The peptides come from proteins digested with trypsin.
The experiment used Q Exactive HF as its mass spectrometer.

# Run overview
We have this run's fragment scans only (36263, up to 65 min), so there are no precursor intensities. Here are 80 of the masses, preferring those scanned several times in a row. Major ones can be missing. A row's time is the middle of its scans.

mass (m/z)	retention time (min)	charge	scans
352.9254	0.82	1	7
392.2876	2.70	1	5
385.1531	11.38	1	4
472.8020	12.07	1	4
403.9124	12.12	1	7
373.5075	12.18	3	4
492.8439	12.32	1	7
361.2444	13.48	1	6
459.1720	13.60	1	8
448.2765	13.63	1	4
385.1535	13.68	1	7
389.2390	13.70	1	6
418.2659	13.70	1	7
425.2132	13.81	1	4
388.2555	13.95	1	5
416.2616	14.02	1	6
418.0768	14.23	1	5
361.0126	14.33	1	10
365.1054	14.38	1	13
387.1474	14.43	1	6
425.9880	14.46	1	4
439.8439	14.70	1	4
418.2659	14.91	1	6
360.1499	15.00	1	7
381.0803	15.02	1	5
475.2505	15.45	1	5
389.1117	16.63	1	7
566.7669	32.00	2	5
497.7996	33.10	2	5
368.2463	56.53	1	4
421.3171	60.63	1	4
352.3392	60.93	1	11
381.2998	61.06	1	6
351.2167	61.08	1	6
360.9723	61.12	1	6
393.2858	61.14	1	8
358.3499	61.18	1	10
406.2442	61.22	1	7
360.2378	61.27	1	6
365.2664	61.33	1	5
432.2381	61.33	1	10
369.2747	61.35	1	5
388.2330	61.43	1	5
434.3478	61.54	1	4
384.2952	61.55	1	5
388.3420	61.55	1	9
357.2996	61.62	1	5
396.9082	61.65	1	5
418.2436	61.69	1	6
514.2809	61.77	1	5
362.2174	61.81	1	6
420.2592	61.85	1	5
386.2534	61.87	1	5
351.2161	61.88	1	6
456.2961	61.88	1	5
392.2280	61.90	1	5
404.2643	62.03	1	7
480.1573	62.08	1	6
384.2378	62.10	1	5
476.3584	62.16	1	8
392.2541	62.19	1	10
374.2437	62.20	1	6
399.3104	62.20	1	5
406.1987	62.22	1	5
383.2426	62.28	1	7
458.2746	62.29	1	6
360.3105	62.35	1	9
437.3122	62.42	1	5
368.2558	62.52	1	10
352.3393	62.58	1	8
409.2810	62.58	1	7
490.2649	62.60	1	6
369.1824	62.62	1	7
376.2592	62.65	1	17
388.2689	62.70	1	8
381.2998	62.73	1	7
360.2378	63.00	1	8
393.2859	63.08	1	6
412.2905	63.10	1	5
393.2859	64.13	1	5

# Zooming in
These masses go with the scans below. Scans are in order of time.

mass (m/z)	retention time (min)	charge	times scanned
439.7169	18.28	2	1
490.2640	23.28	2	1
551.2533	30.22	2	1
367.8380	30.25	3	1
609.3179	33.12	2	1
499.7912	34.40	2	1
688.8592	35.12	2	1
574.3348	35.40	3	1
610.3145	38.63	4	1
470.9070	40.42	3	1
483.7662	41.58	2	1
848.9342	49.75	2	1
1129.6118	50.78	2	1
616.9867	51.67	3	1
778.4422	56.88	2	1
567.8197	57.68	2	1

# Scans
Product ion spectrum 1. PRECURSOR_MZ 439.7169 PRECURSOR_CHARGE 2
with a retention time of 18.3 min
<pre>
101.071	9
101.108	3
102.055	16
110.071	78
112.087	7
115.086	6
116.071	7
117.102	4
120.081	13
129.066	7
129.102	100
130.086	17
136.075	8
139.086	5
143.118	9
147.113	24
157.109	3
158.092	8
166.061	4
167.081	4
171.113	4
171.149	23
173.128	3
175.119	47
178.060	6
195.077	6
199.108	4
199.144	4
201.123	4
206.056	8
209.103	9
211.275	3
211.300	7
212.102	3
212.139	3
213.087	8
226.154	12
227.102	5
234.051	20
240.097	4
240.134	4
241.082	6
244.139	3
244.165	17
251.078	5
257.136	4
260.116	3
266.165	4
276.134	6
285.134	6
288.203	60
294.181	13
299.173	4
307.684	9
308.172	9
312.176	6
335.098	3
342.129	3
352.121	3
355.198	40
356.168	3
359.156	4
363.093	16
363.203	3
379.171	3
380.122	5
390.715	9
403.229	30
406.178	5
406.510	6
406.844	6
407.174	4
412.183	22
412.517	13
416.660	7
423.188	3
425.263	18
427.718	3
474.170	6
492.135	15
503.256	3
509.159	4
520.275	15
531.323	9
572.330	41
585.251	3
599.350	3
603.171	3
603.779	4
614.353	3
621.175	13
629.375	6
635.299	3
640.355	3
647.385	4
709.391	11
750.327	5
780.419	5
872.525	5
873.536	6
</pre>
Annotated peaks:
a1	101.108
E immonium	102.055
F immonium	120.081
y1-H2O	129.102
y1-NH3	130.086
y1	147.113
b2-NH3	227.102
y2	294.181
b3-NH3	342.129
b3	359.156
y4	520.275
b5	585.251
y5	635.299
y6	750.327
Proposed peptides:
* KDDPEFK (strong, 90%)
Probable co-eluting peptide: VAHFIHR [z=2] - b2 171.113, y1 175.119, b3 308.172, y2 312.176, y3 425.263, y4 572.330, y5 709.391

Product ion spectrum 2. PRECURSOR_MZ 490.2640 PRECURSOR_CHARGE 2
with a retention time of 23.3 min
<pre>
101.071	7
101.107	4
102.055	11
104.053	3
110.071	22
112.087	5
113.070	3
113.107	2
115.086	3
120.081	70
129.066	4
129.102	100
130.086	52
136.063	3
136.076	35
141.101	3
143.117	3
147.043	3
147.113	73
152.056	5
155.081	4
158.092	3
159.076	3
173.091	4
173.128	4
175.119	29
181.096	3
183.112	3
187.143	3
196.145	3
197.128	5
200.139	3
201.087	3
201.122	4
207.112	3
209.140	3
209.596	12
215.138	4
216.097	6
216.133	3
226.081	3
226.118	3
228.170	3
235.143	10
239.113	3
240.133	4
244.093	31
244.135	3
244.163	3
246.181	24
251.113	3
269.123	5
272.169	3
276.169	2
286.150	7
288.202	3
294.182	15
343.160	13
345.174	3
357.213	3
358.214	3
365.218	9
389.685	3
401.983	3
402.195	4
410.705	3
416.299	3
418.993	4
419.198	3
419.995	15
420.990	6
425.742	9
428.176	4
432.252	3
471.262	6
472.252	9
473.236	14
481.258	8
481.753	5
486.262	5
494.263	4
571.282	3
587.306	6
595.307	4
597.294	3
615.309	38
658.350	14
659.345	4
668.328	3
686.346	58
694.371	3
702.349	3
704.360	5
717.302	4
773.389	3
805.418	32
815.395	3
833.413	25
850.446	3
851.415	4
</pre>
Annotated peaks:
K immonium	101.107
a1	102.055
R-NH3 immonium	112.087
F immonium	120.081
y1-H2O	129.102
y1-NH3	130.086
y1	147.113
internal EA-CO	173.091
internal VT-CO	173.128
internal VT-H2O	183.112
internal EA	201.087
internal VT	201.122
b2-NH3	269.123
y2-H2O	276.169
b2	286.150
y2	294.182
y3	365.218
y7 2+	425.742
precursor-H2O 2+	481.258
precursor-NH3 2+	481.753
b4	486.262
y4	494.263
y5	595.307
b5-H2O	597.294
b5	615.309
a6	658.350
b6	686.346
y6	694.371
a7	805.418
b7	833.413
Proposed peptides:
* ERVTEAFK (very strong, 99%)

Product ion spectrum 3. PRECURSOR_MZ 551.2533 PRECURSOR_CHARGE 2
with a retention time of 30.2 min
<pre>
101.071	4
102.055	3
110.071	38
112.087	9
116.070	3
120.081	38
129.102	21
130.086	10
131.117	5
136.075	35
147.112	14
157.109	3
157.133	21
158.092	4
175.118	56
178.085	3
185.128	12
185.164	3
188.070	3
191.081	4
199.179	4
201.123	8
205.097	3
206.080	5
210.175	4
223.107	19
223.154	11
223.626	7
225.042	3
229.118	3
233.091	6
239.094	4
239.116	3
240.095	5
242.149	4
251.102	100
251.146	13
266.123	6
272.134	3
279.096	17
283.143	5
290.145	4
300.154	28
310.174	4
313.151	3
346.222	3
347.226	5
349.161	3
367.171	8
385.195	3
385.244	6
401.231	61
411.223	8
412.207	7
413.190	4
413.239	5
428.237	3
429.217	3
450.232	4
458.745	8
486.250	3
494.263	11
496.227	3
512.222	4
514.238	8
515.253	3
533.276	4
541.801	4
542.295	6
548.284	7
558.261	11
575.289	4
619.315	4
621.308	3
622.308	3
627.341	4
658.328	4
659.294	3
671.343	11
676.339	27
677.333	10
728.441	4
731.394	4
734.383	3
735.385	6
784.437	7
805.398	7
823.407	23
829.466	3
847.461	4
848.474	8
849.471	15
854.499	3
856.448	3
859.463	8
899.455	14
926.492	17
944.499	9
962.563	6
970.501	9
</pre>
Annotated peaks:
H immonium	110.071
F immonium	120.081
y1-H2O	129.102
y1-NH3	130.086
Y immonium	136.075
y1	147.112
a2	251.102
internal GAH	266.123
b2	279.096
y2	310.174
internal GAHT	367.171
y3	411.223
y7 2+	412.207
internal FGAH	413.190
y4	548.284
y5	619.315
y6-H2O	658.328
y6	676.339
y7-H2O	805.398
y7	823.407
Proposed peptides:
* DYFGAHTYK (very strong, 99%)

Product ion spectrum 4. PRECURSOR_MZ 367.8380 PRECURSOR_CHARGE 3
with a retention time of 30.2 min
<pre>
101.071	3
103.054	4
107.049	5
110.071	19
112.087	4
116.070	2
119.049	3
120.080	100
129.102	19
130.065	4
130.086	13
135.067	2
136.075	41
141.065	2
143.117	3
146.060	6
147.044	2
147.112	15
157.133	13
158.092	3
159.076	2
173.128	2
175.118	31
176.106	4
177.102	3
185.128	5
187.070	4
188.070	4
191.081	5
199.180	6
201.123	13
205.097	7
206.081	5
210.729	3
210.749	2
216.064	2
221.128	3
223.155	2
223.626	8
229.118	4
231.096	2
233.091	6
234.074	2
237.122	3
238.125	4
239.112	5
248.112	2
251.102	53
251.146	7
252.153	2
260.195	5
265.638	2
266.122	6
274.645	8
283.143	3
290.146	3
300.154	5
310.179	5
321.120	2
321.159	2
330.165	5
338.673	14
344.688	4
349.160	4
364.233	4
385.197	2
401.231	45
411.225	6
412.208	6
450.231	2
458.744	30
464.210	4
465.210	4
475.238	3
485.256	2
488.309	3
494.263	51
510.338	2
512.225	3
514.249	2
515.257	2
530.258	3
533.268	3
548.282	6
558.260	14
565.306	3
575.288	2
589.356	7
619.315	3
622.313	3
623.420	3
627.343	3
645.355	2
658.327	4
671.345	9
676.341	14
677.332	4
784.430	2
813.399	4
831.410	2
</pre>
Same neutral mass as scan 3, at another charge and at about the same time. Recurring here: that scan's y1, y2, y3, y4, y5, y6 and y7 2+.
Annotated peaks:
H immonium	110.071
F immonium	120.080
y1-H2O	129.102
y1-NH3	130.086
Y immonium	136.075
y1	147.112
a2	251.102
y4-H2O 2+	265.638
y4 2+	274.645
y2	310.179
y6-NH3 2+	330.165
y6 2+	338.673
y3	411.225
y7 2+	412.208
y4	548.282
y5	619.315
y6-H2O	658.327
y6	676.341
Proposed peptides:
* DYFGAHTYK (very strong, 99%)

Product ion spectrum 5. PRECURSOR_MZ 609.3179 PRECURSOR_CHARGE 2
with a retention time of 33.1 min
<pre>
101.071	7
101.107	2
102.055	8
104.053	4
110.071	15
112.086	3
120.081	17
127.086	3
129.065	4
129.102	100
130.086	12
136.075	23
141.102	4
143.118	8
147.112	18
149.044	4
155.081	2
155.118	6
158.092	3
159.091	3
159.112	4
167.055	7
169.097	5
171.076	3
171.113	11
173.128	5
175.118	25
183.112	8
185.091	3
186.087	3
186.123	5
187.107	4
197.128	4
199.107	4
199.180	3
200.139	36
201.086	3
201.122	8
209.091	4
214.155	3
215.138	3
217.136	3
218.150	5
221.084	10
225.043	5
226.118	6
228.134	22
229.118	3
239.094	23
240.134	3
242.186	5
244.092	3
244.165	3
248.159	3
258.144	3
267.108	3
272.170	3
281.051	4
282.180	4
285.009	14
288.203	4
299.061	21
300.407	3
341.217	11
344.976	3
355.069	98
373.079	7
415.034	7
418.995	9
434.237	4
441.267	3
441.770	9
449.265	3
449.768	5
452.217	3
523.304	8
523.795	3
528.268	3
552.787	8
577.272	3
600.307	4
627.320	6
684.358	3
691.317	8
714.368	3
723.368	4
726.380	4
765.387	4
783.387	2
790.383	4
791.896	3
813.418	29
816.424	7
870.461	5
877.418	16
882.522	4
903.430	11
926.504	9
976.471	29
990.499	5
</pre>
Annotated peaks:
M immonium	104.053
R-NH3 immonium	112.086
y1-NH3	158.092
y1	175.118
a2	200.139
b2	228.134
b3	341.217
y5	577.272
precursor-H2O 2+	600.307
y6-CH4SO	627.320
y6	691.317
y7	790.383
y8-CH4SO	813.418
y8	877.418
y9-CH4SO	926.504
y9	990.499
Proposed peptides:
* NLISVNSPM[+15.9949]AR (very strong, 99%)

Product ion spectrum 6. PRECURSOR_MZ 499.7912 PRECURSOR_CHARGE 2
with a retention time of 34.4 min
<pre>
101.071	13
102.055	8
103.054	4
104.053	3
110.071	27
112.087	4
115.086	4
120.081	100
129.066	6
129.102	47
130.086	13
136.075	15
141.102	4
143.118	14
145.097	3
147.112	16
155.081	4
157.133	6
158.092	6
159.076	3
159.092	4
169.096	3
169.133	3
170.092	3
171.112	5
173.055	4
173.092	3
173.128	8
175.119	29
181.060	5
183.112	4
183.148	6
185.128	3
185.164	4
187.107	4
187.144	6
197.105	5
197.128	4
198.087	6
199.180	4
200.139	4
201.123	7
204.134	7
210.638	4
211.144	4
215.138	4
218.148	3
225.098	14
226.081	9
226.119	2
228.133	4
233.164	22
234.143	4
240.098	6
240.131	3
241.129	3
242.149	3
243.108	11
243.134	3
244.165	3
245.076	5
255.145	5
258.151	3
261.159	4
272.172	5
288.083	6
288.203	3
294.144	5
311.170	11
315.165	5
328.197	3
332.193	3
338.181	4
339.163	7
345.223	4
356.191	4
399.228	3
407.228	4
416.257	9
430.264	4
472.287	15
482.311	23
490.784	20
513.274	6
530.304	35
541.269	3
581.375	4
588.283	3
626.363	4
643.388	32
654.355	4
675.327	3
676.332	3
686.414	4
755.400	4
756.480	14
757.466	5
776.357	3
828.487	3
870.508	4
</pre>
Annotated peaks:
a1	101.071
R-NH3 immonium	112.087
y1-NH3	158.092
y1	175.119
b2-H2O	225.098
b2-NH3	226.081
internal AGL	242.149
b2	243.108
y2	288.203
a3	328.197
b3-H2O	338.181
b3-NH3	339.163
y3	345.223
b3	356.191
y4	416.257
precursor-H2O 2+	490.784
y5-NH3	513.274
y5	530.304
y6-NH3	626.363
y6	643.388
b6	654.355
y8	870.508
Proposed peptides:
* QNIINAGLR (very strong, 99%)

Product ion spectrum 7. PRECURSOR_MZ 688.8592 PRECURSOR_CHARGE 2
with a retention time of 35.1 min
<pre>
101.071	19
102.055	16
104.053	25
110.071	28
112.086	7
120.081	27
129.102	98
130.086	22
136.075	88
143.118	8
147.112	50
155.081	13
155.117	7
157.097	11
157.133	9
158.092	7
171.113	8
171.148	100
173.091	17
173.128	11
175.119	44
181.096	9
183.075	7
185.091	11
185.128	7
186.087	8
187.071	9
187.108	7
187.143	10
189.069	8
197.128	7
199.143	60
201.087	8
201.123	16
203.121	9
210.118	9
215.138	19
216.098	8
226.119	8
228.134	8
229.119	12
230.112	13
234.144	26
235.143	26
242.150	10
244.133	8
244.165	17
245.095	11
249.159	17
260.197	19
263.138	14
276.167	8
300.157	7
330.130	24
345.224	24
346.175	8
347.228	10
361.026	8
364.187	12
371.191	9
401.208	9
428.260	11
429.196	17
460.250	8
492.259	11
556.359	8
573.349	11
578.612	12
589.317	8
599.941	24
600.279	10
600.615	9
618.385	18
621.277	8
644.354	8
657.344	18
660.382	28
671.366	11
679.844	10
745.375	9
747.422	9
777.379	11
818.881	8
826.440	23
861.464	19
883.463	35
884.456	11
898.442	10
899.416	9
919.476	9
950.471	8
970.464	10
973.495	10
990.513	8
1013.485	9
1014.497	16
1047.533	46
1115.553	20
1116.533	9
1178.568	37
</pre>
Annotated peaks:
E immonium	102.055
M immonium	104.053
y1-H2O	129.102
y1-NH3	130.086
y1	147.112
a2	171.148
b2	199.143
y2	234.144
y3	347.228
y6	618.385
precursor-H2O 2+	679.844
y7	747.422
y8	861.464
y9	990.513
y10	1047.533
y11	1178.568
Proposed peptides:
* VVMGENEGTLISK (very strong, 99%)

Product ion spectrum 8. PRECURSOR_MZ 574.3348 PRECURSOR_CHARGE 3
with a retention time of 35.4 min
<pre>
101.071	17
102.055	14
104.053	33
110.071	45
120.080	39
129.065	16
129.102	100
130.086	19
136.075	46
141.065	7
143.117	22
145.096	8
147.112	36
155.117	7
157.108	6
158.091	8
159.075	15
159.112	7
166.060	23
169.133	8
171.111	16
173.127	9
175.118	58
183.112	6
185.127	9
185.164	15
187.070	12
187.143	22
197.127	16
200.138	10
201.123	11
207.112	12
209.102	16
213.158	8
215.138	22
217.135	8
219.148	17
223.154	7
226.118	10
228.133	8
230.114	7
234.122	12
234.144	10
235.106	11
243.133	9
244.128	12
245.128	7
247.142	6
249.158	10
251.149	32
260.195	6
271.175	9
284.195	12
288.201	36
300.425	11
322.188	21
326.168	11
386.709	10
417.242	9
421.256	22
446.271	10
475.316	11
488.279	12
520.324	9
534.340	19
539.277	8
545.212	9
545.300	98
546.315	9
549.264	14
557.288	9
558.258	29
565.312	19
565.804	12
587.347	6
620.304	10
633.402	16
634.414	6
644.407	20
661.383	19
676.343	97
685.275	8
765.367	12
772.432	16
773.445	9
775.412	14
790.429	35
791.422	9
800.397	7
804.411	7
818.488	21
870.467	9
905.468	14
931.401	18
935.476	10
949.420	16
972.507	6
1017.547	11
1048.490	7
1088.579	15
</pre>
Annotated peaks:
E immonium	102.055
H immonium	110.071
y1-H2O	129.102
y1-NH3	130.086
y1	147.112
a2	223.154
y2	234.144
b2	251.149
b3	322.188
b4	421.256
y4	475.316
b5	534.340
y5-NH3	587.347
b6	633.402
b9	818.488
y10	1017.547
y11	1088.579
Proposed peptides:
* IHAVLVAGGVEAEKLSK (very strong, 99%)

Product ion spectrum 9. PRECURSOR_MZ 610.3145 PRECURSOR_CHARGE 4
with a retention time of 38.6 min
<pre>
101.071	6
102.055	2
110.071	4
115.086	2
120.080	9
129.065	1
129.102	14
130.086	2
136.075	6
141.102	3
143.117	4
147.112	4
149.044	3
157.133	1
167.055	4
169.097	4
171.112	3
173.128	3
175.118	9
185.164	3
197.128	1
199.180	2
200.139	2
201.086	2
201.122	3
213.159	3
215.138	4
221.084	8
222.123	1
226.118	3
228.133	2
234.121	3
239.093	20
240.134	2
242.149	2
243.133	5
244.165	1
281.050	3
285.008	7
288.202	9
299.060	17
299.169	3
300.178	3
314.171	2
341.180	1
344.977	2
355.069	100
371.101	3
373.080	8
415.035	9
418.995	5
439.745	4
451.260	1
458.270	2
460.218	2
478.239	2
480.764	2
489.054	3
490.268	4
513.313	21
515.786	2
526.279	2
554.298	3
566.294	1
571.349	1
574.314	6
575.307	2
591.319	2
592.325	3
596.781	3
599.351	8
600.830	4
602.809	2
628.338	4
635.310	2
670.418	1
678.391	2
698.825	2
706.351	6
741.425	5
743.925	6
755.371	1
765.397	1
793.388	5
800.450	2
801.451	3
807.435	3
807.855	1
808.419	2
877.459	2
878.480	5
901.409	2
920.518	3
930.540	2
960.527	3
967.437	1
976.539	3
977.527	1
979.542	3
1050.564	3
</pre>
Annotated peaks:
Q immonium	101.071
E immonium	102.055
H immonium	110.071
F immonium	120.080
y1	175.118
y2	288.202
y5 2+	300.178
b10 2+	596.781
y5	599.351
b12 2+	698.825
b6-NH3	706.351
b13 2+	755.371
y7	801.451
b8	967.437
Proposed peptides:
* VKETHQDEPQFGLQTTPVDLR (strong, 90%)

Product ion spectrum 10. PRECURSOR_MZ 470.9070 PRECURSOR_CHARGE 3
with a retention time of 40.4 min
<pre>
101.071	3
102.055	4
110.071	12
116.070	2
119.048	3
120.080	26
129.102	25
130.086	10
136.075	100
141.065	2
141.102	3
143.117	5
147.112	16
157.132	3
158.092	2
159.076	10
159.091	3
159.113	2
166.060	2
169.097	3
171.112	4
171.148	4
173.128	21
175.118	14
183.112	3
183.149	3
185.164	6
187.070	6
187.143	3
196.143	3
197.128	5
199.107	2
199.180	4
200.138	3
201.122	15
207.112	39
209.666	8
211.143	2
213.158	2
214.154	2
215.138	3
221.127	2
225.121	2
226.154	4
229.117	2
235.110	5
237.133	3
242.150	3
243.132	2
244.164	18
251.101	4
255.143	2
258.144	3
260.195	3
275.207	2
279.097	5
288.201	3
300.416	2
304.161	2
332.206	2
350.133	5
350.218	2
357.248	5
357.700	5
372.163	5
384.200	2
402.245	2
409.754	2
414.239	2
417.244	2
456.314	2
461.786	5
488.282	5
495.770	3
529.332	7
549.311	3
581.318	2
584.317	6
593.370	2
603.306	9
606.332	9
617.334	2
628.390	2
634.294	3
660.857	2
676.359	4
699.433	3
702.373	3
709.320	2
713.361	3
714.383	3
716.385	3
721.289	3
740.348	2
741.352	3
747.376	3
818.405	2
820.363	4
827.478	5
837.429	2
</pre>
Annotated peaks:
H immonium	110.071
F immonium	120.080
y1-H2O	129.102
y1-NH3	130.086
Y immonium	136.075
y1	147.112
internal DA-CO	159.076
internal LP-CO	183.149
internal VL-CO	185.164
internal DA	187.070
a2	207.112
internal LP	211.143
internal VL	213.158
y2-H2O	226.154
b2	235.110
internal HV	237.133
y2	244.164
internal YS	251.101
internal YD	279.097
b3	350.133
internal HVL	350.218
y3	357.248
internal SFH	372.163
internal FHV	384.200
y7 2+	414.239
y4	456.314
y8 2+	495.770
y5	593.370
y7	827.478
Proposed peptides:
* AYDAYSFHVLPK (very strong, 99%)

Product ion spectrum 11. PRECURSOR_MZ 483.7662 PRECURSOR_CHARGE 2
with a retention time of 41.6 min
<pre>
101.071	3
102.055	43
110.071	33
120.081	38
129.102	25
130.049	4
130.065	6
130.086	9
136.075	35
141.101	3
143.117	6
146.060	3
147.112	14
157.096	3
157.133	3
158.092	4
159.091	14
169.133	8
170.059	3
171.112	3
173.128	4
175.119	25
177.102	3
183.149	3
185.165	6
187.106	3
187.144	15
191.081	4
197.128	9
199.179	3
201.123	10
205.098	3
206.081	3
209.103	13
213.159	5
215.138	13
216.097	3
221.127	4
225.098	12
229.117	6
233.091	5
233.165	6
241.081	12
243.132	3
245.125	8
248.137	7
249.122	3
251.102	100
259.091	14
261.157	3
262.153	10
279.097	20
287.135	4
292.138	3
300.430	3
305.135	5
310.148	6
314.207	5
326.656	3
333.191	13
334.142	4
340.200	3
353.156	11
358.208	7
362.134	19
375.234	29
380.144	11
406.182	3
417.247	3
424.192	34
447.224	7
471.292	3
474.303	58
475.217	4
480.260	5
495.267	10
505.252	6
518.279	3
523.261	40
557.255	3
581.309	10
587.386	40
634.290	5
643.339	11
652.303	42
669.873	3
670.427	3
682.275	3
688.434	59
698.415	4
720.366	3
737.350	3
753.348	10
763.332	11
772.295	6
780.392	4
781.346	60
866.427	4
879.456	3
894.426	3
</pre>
Annotated peaks:
Y immonium	136.075
y1-NH3	158.092
y1	175.119
y2-NH3	245.125
a2	251.102
y2	262.153
b2	279.097
internal TLV	314.207
y3-NH3	358.208
b3-H2O	362.134
y3	375.234
b3	380.144
y7-H2O 2+	417.247
y4	474.303
b4-H2O	475.217
y5	587.386
y6-H2O	670.427
y6	688.434
Proposed peptides:
* DYTLVLSR (very strong, 99%)
Probable co-eluting peptide: AHTMTDDVTFWK [z=3] - y1 147.112, b2 209.103, b3 310.148, y2 333.191, y3 480.260, y4 581.309, b7 772.295

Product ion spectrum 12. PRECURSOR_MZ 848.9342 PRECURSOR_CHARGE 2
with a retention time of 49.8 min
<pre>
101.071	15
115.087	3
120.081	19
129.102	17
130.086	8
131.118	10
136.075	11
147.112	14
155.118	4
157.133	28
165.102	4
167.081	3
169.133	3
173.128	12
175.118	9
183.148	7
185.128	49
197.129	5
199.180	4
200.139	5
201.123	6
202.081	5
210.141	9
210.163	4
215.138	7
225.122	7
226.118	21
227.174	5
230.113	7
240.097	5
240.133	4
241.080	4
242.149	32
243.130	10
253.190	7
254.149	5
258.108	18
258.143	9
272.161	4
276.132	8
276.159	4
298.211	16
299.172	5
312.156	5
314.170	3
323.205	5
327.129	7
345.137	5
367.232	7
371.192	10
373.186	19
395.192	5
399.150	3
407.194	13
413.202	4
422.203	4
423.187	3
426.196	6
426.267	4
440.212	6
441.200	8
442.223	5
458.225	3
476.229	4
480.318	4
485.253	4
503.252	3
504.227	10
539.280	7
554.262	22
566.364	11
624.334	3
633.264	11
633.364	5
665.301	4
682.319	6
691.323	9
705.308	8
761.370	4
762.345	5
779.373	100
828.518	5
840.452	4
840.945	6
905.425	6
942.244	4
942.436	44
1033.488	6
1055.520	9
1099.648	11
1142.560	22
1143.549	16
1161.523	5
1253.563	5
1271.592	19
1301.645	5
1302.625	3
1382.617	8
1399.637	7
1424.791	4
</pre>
Annotated peaks:
Q immonium	101.071
F immonium	120.081
y1-H2O	129.102
y1-NH3	130.086
Y immonium	136.075
y1	147.112
a2	157.133
internal SI-CO	173.128
b2	185.128
internal LI-CO	199.180
internal SI	201.123
internal PQ	226.118
internal LI	227.174
internal QE-CO	230.113
internal QE-H2O	240.097
internal IQ	242.149
internal QE	258.108
y2-H2O	258.143
internal QF	276.132
b3	298.211
internal QES-H2O	327.129
internal QES	345.137
internal IQE	371.192
internal PQF	373.186
y3	407.194
b4	426.267
internal IQES	458.225
internal PQFM	504.227
y4	554.262
b6-H2O	624.334
internal PQFME	633.264
y5	682.319
y11-H2O 2+	691.323
y6-NH3	762.345
y6	779.373
y7	942.436
y8	1055.520
y9	1142.560
y10	1271.592
y11-NH3	1382.617
Proposed peptides:
* ALIQESIYPQFMEK (very strong, 99%)

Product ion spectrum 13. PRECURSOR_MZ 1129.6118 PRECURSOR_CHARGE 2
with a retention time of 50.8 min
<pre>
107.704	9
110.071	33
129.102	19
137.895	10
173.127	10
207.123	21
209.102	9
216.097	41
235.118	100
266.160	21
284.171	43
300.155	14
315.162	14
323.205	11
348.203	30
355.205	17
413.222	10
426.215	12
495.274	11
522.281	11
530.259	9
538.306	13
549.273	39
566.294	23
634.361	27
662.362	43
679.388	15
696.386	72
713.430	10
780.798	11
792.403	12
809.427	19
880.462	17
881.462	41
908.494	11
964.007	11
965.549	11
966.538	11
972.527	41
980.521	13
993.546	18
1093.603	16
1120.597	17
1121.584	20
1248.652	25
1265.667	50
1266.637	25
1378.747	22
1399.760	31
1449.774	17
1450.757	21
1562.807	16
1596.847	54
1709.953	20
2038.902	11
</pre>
Annotated peaks:
H immonium	110.071
y1-H2O	129.102
internal PH-CO	207.123
internal AH	209.102
b2	216.097
internal PH	235.118
y2-H2O	266.160
y2	284.171
b3	315.162
internal PHI	348.203
y3	355.205
internal PMLA	413.222
b5	549.273
a6	634.361
b6	662.362
internal PHIFAI	679.388
y6	696.386
b7-NH3	792.403
b7	809.427
b8	880.462
y8	881.462
y18-NH3 2+	964.007
a9	965.549
y18 2+	972.527
y9	980.521
b9	993.546
y10	1093.603
precursor-H2O 2+	1120.597
y12-NH3	1248.652
y12	1265.667
y13	1378.747
y14	1449.774
b15	1562.807
y15	1596.847
y16	1709.953
Proposed peptides:
* TNVPHIFAIGDIVGQPMLAHK (very strong, 99%)

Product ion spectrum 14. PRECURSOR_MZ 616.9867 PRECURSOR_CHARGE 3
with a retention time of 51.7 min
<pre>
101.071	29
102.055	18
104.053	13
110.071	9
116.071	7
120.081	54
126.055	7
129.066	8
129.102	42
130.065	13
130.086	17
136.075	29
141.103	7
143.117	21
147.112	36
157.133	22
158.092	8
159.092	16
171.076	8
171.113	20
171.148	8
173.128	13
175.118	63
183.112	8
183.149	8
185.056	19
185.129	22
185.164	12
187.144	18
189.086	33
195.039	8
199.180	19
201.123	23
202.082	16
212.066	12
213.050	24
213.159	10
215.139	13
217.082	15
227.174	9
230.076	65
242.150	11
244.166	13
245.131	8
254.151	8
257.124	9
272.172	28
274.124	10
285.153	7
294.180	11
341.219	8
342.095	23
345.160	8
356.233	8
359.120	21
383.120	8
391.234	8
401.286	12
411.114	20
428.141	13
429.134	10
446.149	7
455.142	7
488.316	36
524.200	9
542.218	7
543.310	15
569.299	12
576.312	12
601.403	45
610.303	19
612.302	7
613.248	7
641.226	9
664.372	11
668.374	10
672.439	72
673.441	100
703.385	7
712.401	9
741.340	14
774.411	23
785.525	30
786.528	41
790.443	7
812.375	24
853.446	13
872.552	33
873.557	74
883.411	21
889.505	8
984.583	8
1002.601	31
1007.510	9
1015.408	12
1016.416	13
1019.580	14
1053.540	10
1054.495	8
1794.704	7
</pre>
Annotated peaks:
Q immonium	101.071
M immonium	104.053
F immonium	120.081
y1-H2O	129.102
y1-NH3	130.086
y1	147.112
a2	157.133
b2	185.129
y2	294.180
b5	569.299
y5	610.303
b6	668.374
y6	741.340
y7	812.375
b8	853.446
y8	883.411
b10-H2O	1019.580
y10	1053.540
Proposed peptides:
* LAQQQVQGLAAMGQMFK (very strong, 99%)
Probable co-eluting peptide: DNESLALSILR [z=2] - y1 175.118, b2 230.076, b3 359.120, y3 401.286, b4 446.149, y4 488.316, y5 601.403, y6 672.439, y7 785.525, y8 872.552

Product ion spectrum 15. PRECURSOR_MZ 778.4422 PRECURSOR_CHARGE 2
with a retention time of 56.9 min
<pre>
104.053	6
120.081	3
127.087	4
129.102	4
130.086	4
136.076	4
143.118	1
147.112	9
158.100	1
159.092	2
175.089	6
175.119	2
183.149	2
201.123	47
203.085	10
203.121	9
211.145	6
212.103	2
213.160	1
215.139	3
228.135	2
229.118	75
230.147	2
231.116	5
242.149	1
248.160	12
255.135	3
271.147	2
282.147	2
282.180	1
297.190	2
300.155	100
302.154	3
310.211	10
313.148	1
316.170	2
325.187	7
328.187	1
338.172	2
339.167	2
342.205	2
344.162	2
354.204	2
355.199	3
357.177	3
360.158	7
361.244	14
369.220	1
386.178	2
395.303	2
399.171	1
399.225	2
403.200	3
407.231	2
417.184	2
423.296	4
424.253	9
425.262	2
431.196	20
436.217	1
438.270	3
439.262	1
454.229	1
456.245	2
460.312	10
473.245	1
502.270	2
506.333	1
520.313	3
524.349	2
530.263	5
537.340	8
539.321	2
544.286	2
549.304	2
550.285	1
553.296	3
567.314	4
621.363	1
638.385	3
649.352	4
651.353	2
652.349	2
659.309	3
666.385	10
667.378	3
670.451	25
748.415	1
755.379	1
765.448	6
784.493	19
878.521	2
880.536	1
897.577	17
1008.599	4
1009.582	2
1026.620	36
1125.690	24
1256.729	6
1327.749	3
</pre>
Annotated peaks: no assignments
Proposed peptides: unknown

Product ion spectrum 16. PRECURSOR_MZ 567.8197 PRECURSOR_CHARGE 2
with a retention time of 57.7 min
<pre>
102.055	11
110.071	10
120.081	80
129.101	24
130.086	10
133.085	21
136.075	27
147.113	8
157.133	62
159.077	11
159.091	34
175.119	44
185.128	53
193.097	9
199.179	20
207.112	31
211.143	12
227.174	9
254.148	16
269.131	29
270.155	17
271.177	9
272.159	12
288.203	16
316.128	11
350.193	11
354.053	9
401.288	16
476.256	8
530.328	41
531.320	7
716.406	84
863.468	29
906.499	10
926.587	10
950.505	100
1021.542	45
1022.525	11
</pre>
Annotated peaks:
E immonium	102.055
F immonium	120.081
a2	157.133
internal AS	159.077
W immonium	159.091
y1	175.119
b2	185.128
internal IL-CO	199.179
internal IL	227.174
b3-H2O	254.148
y2-NH3	271.177
b3	272.159
y2	288.203
internal WE	316.128
y5-NH3 2+	350.193
y3	401.288
y4	530.328
y5	716.406
y6	863.468
y7	950.505
y8	1021.542
Proposed peptides:
* LASFWEILR (very strong, 99%)

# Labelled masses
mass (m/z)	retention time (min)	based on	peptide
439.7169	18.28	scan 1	KDDPEFK
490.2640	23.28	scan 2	ERVTEAFK
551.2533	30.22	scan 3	DYFGAHTYK
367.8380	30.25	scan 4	DYFGAHTYK
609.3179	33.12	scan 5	NLISVNSPM[+15.9949]AR
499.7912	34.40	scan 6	QNIINAGLR
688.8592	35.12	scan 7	VVMGENEGTLISK
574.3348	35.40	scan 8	IHAVLVAGGVEAEKLSK
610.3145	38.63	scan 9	VKETHQDEPQFGLQTTPVDLR
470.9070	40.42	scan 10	AYDAYSFHVLPK
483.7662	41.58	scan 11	DYTLVLSR
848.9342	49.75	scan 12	ALIQESIYPQFMEK
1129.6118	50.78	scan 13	TNVPHIFAIGDIVGQPMLAHK
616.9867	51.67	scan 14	LAQQQVQGLAAMGQMFK
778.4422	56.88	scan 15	unknown
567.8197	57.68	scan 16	LASFWEILR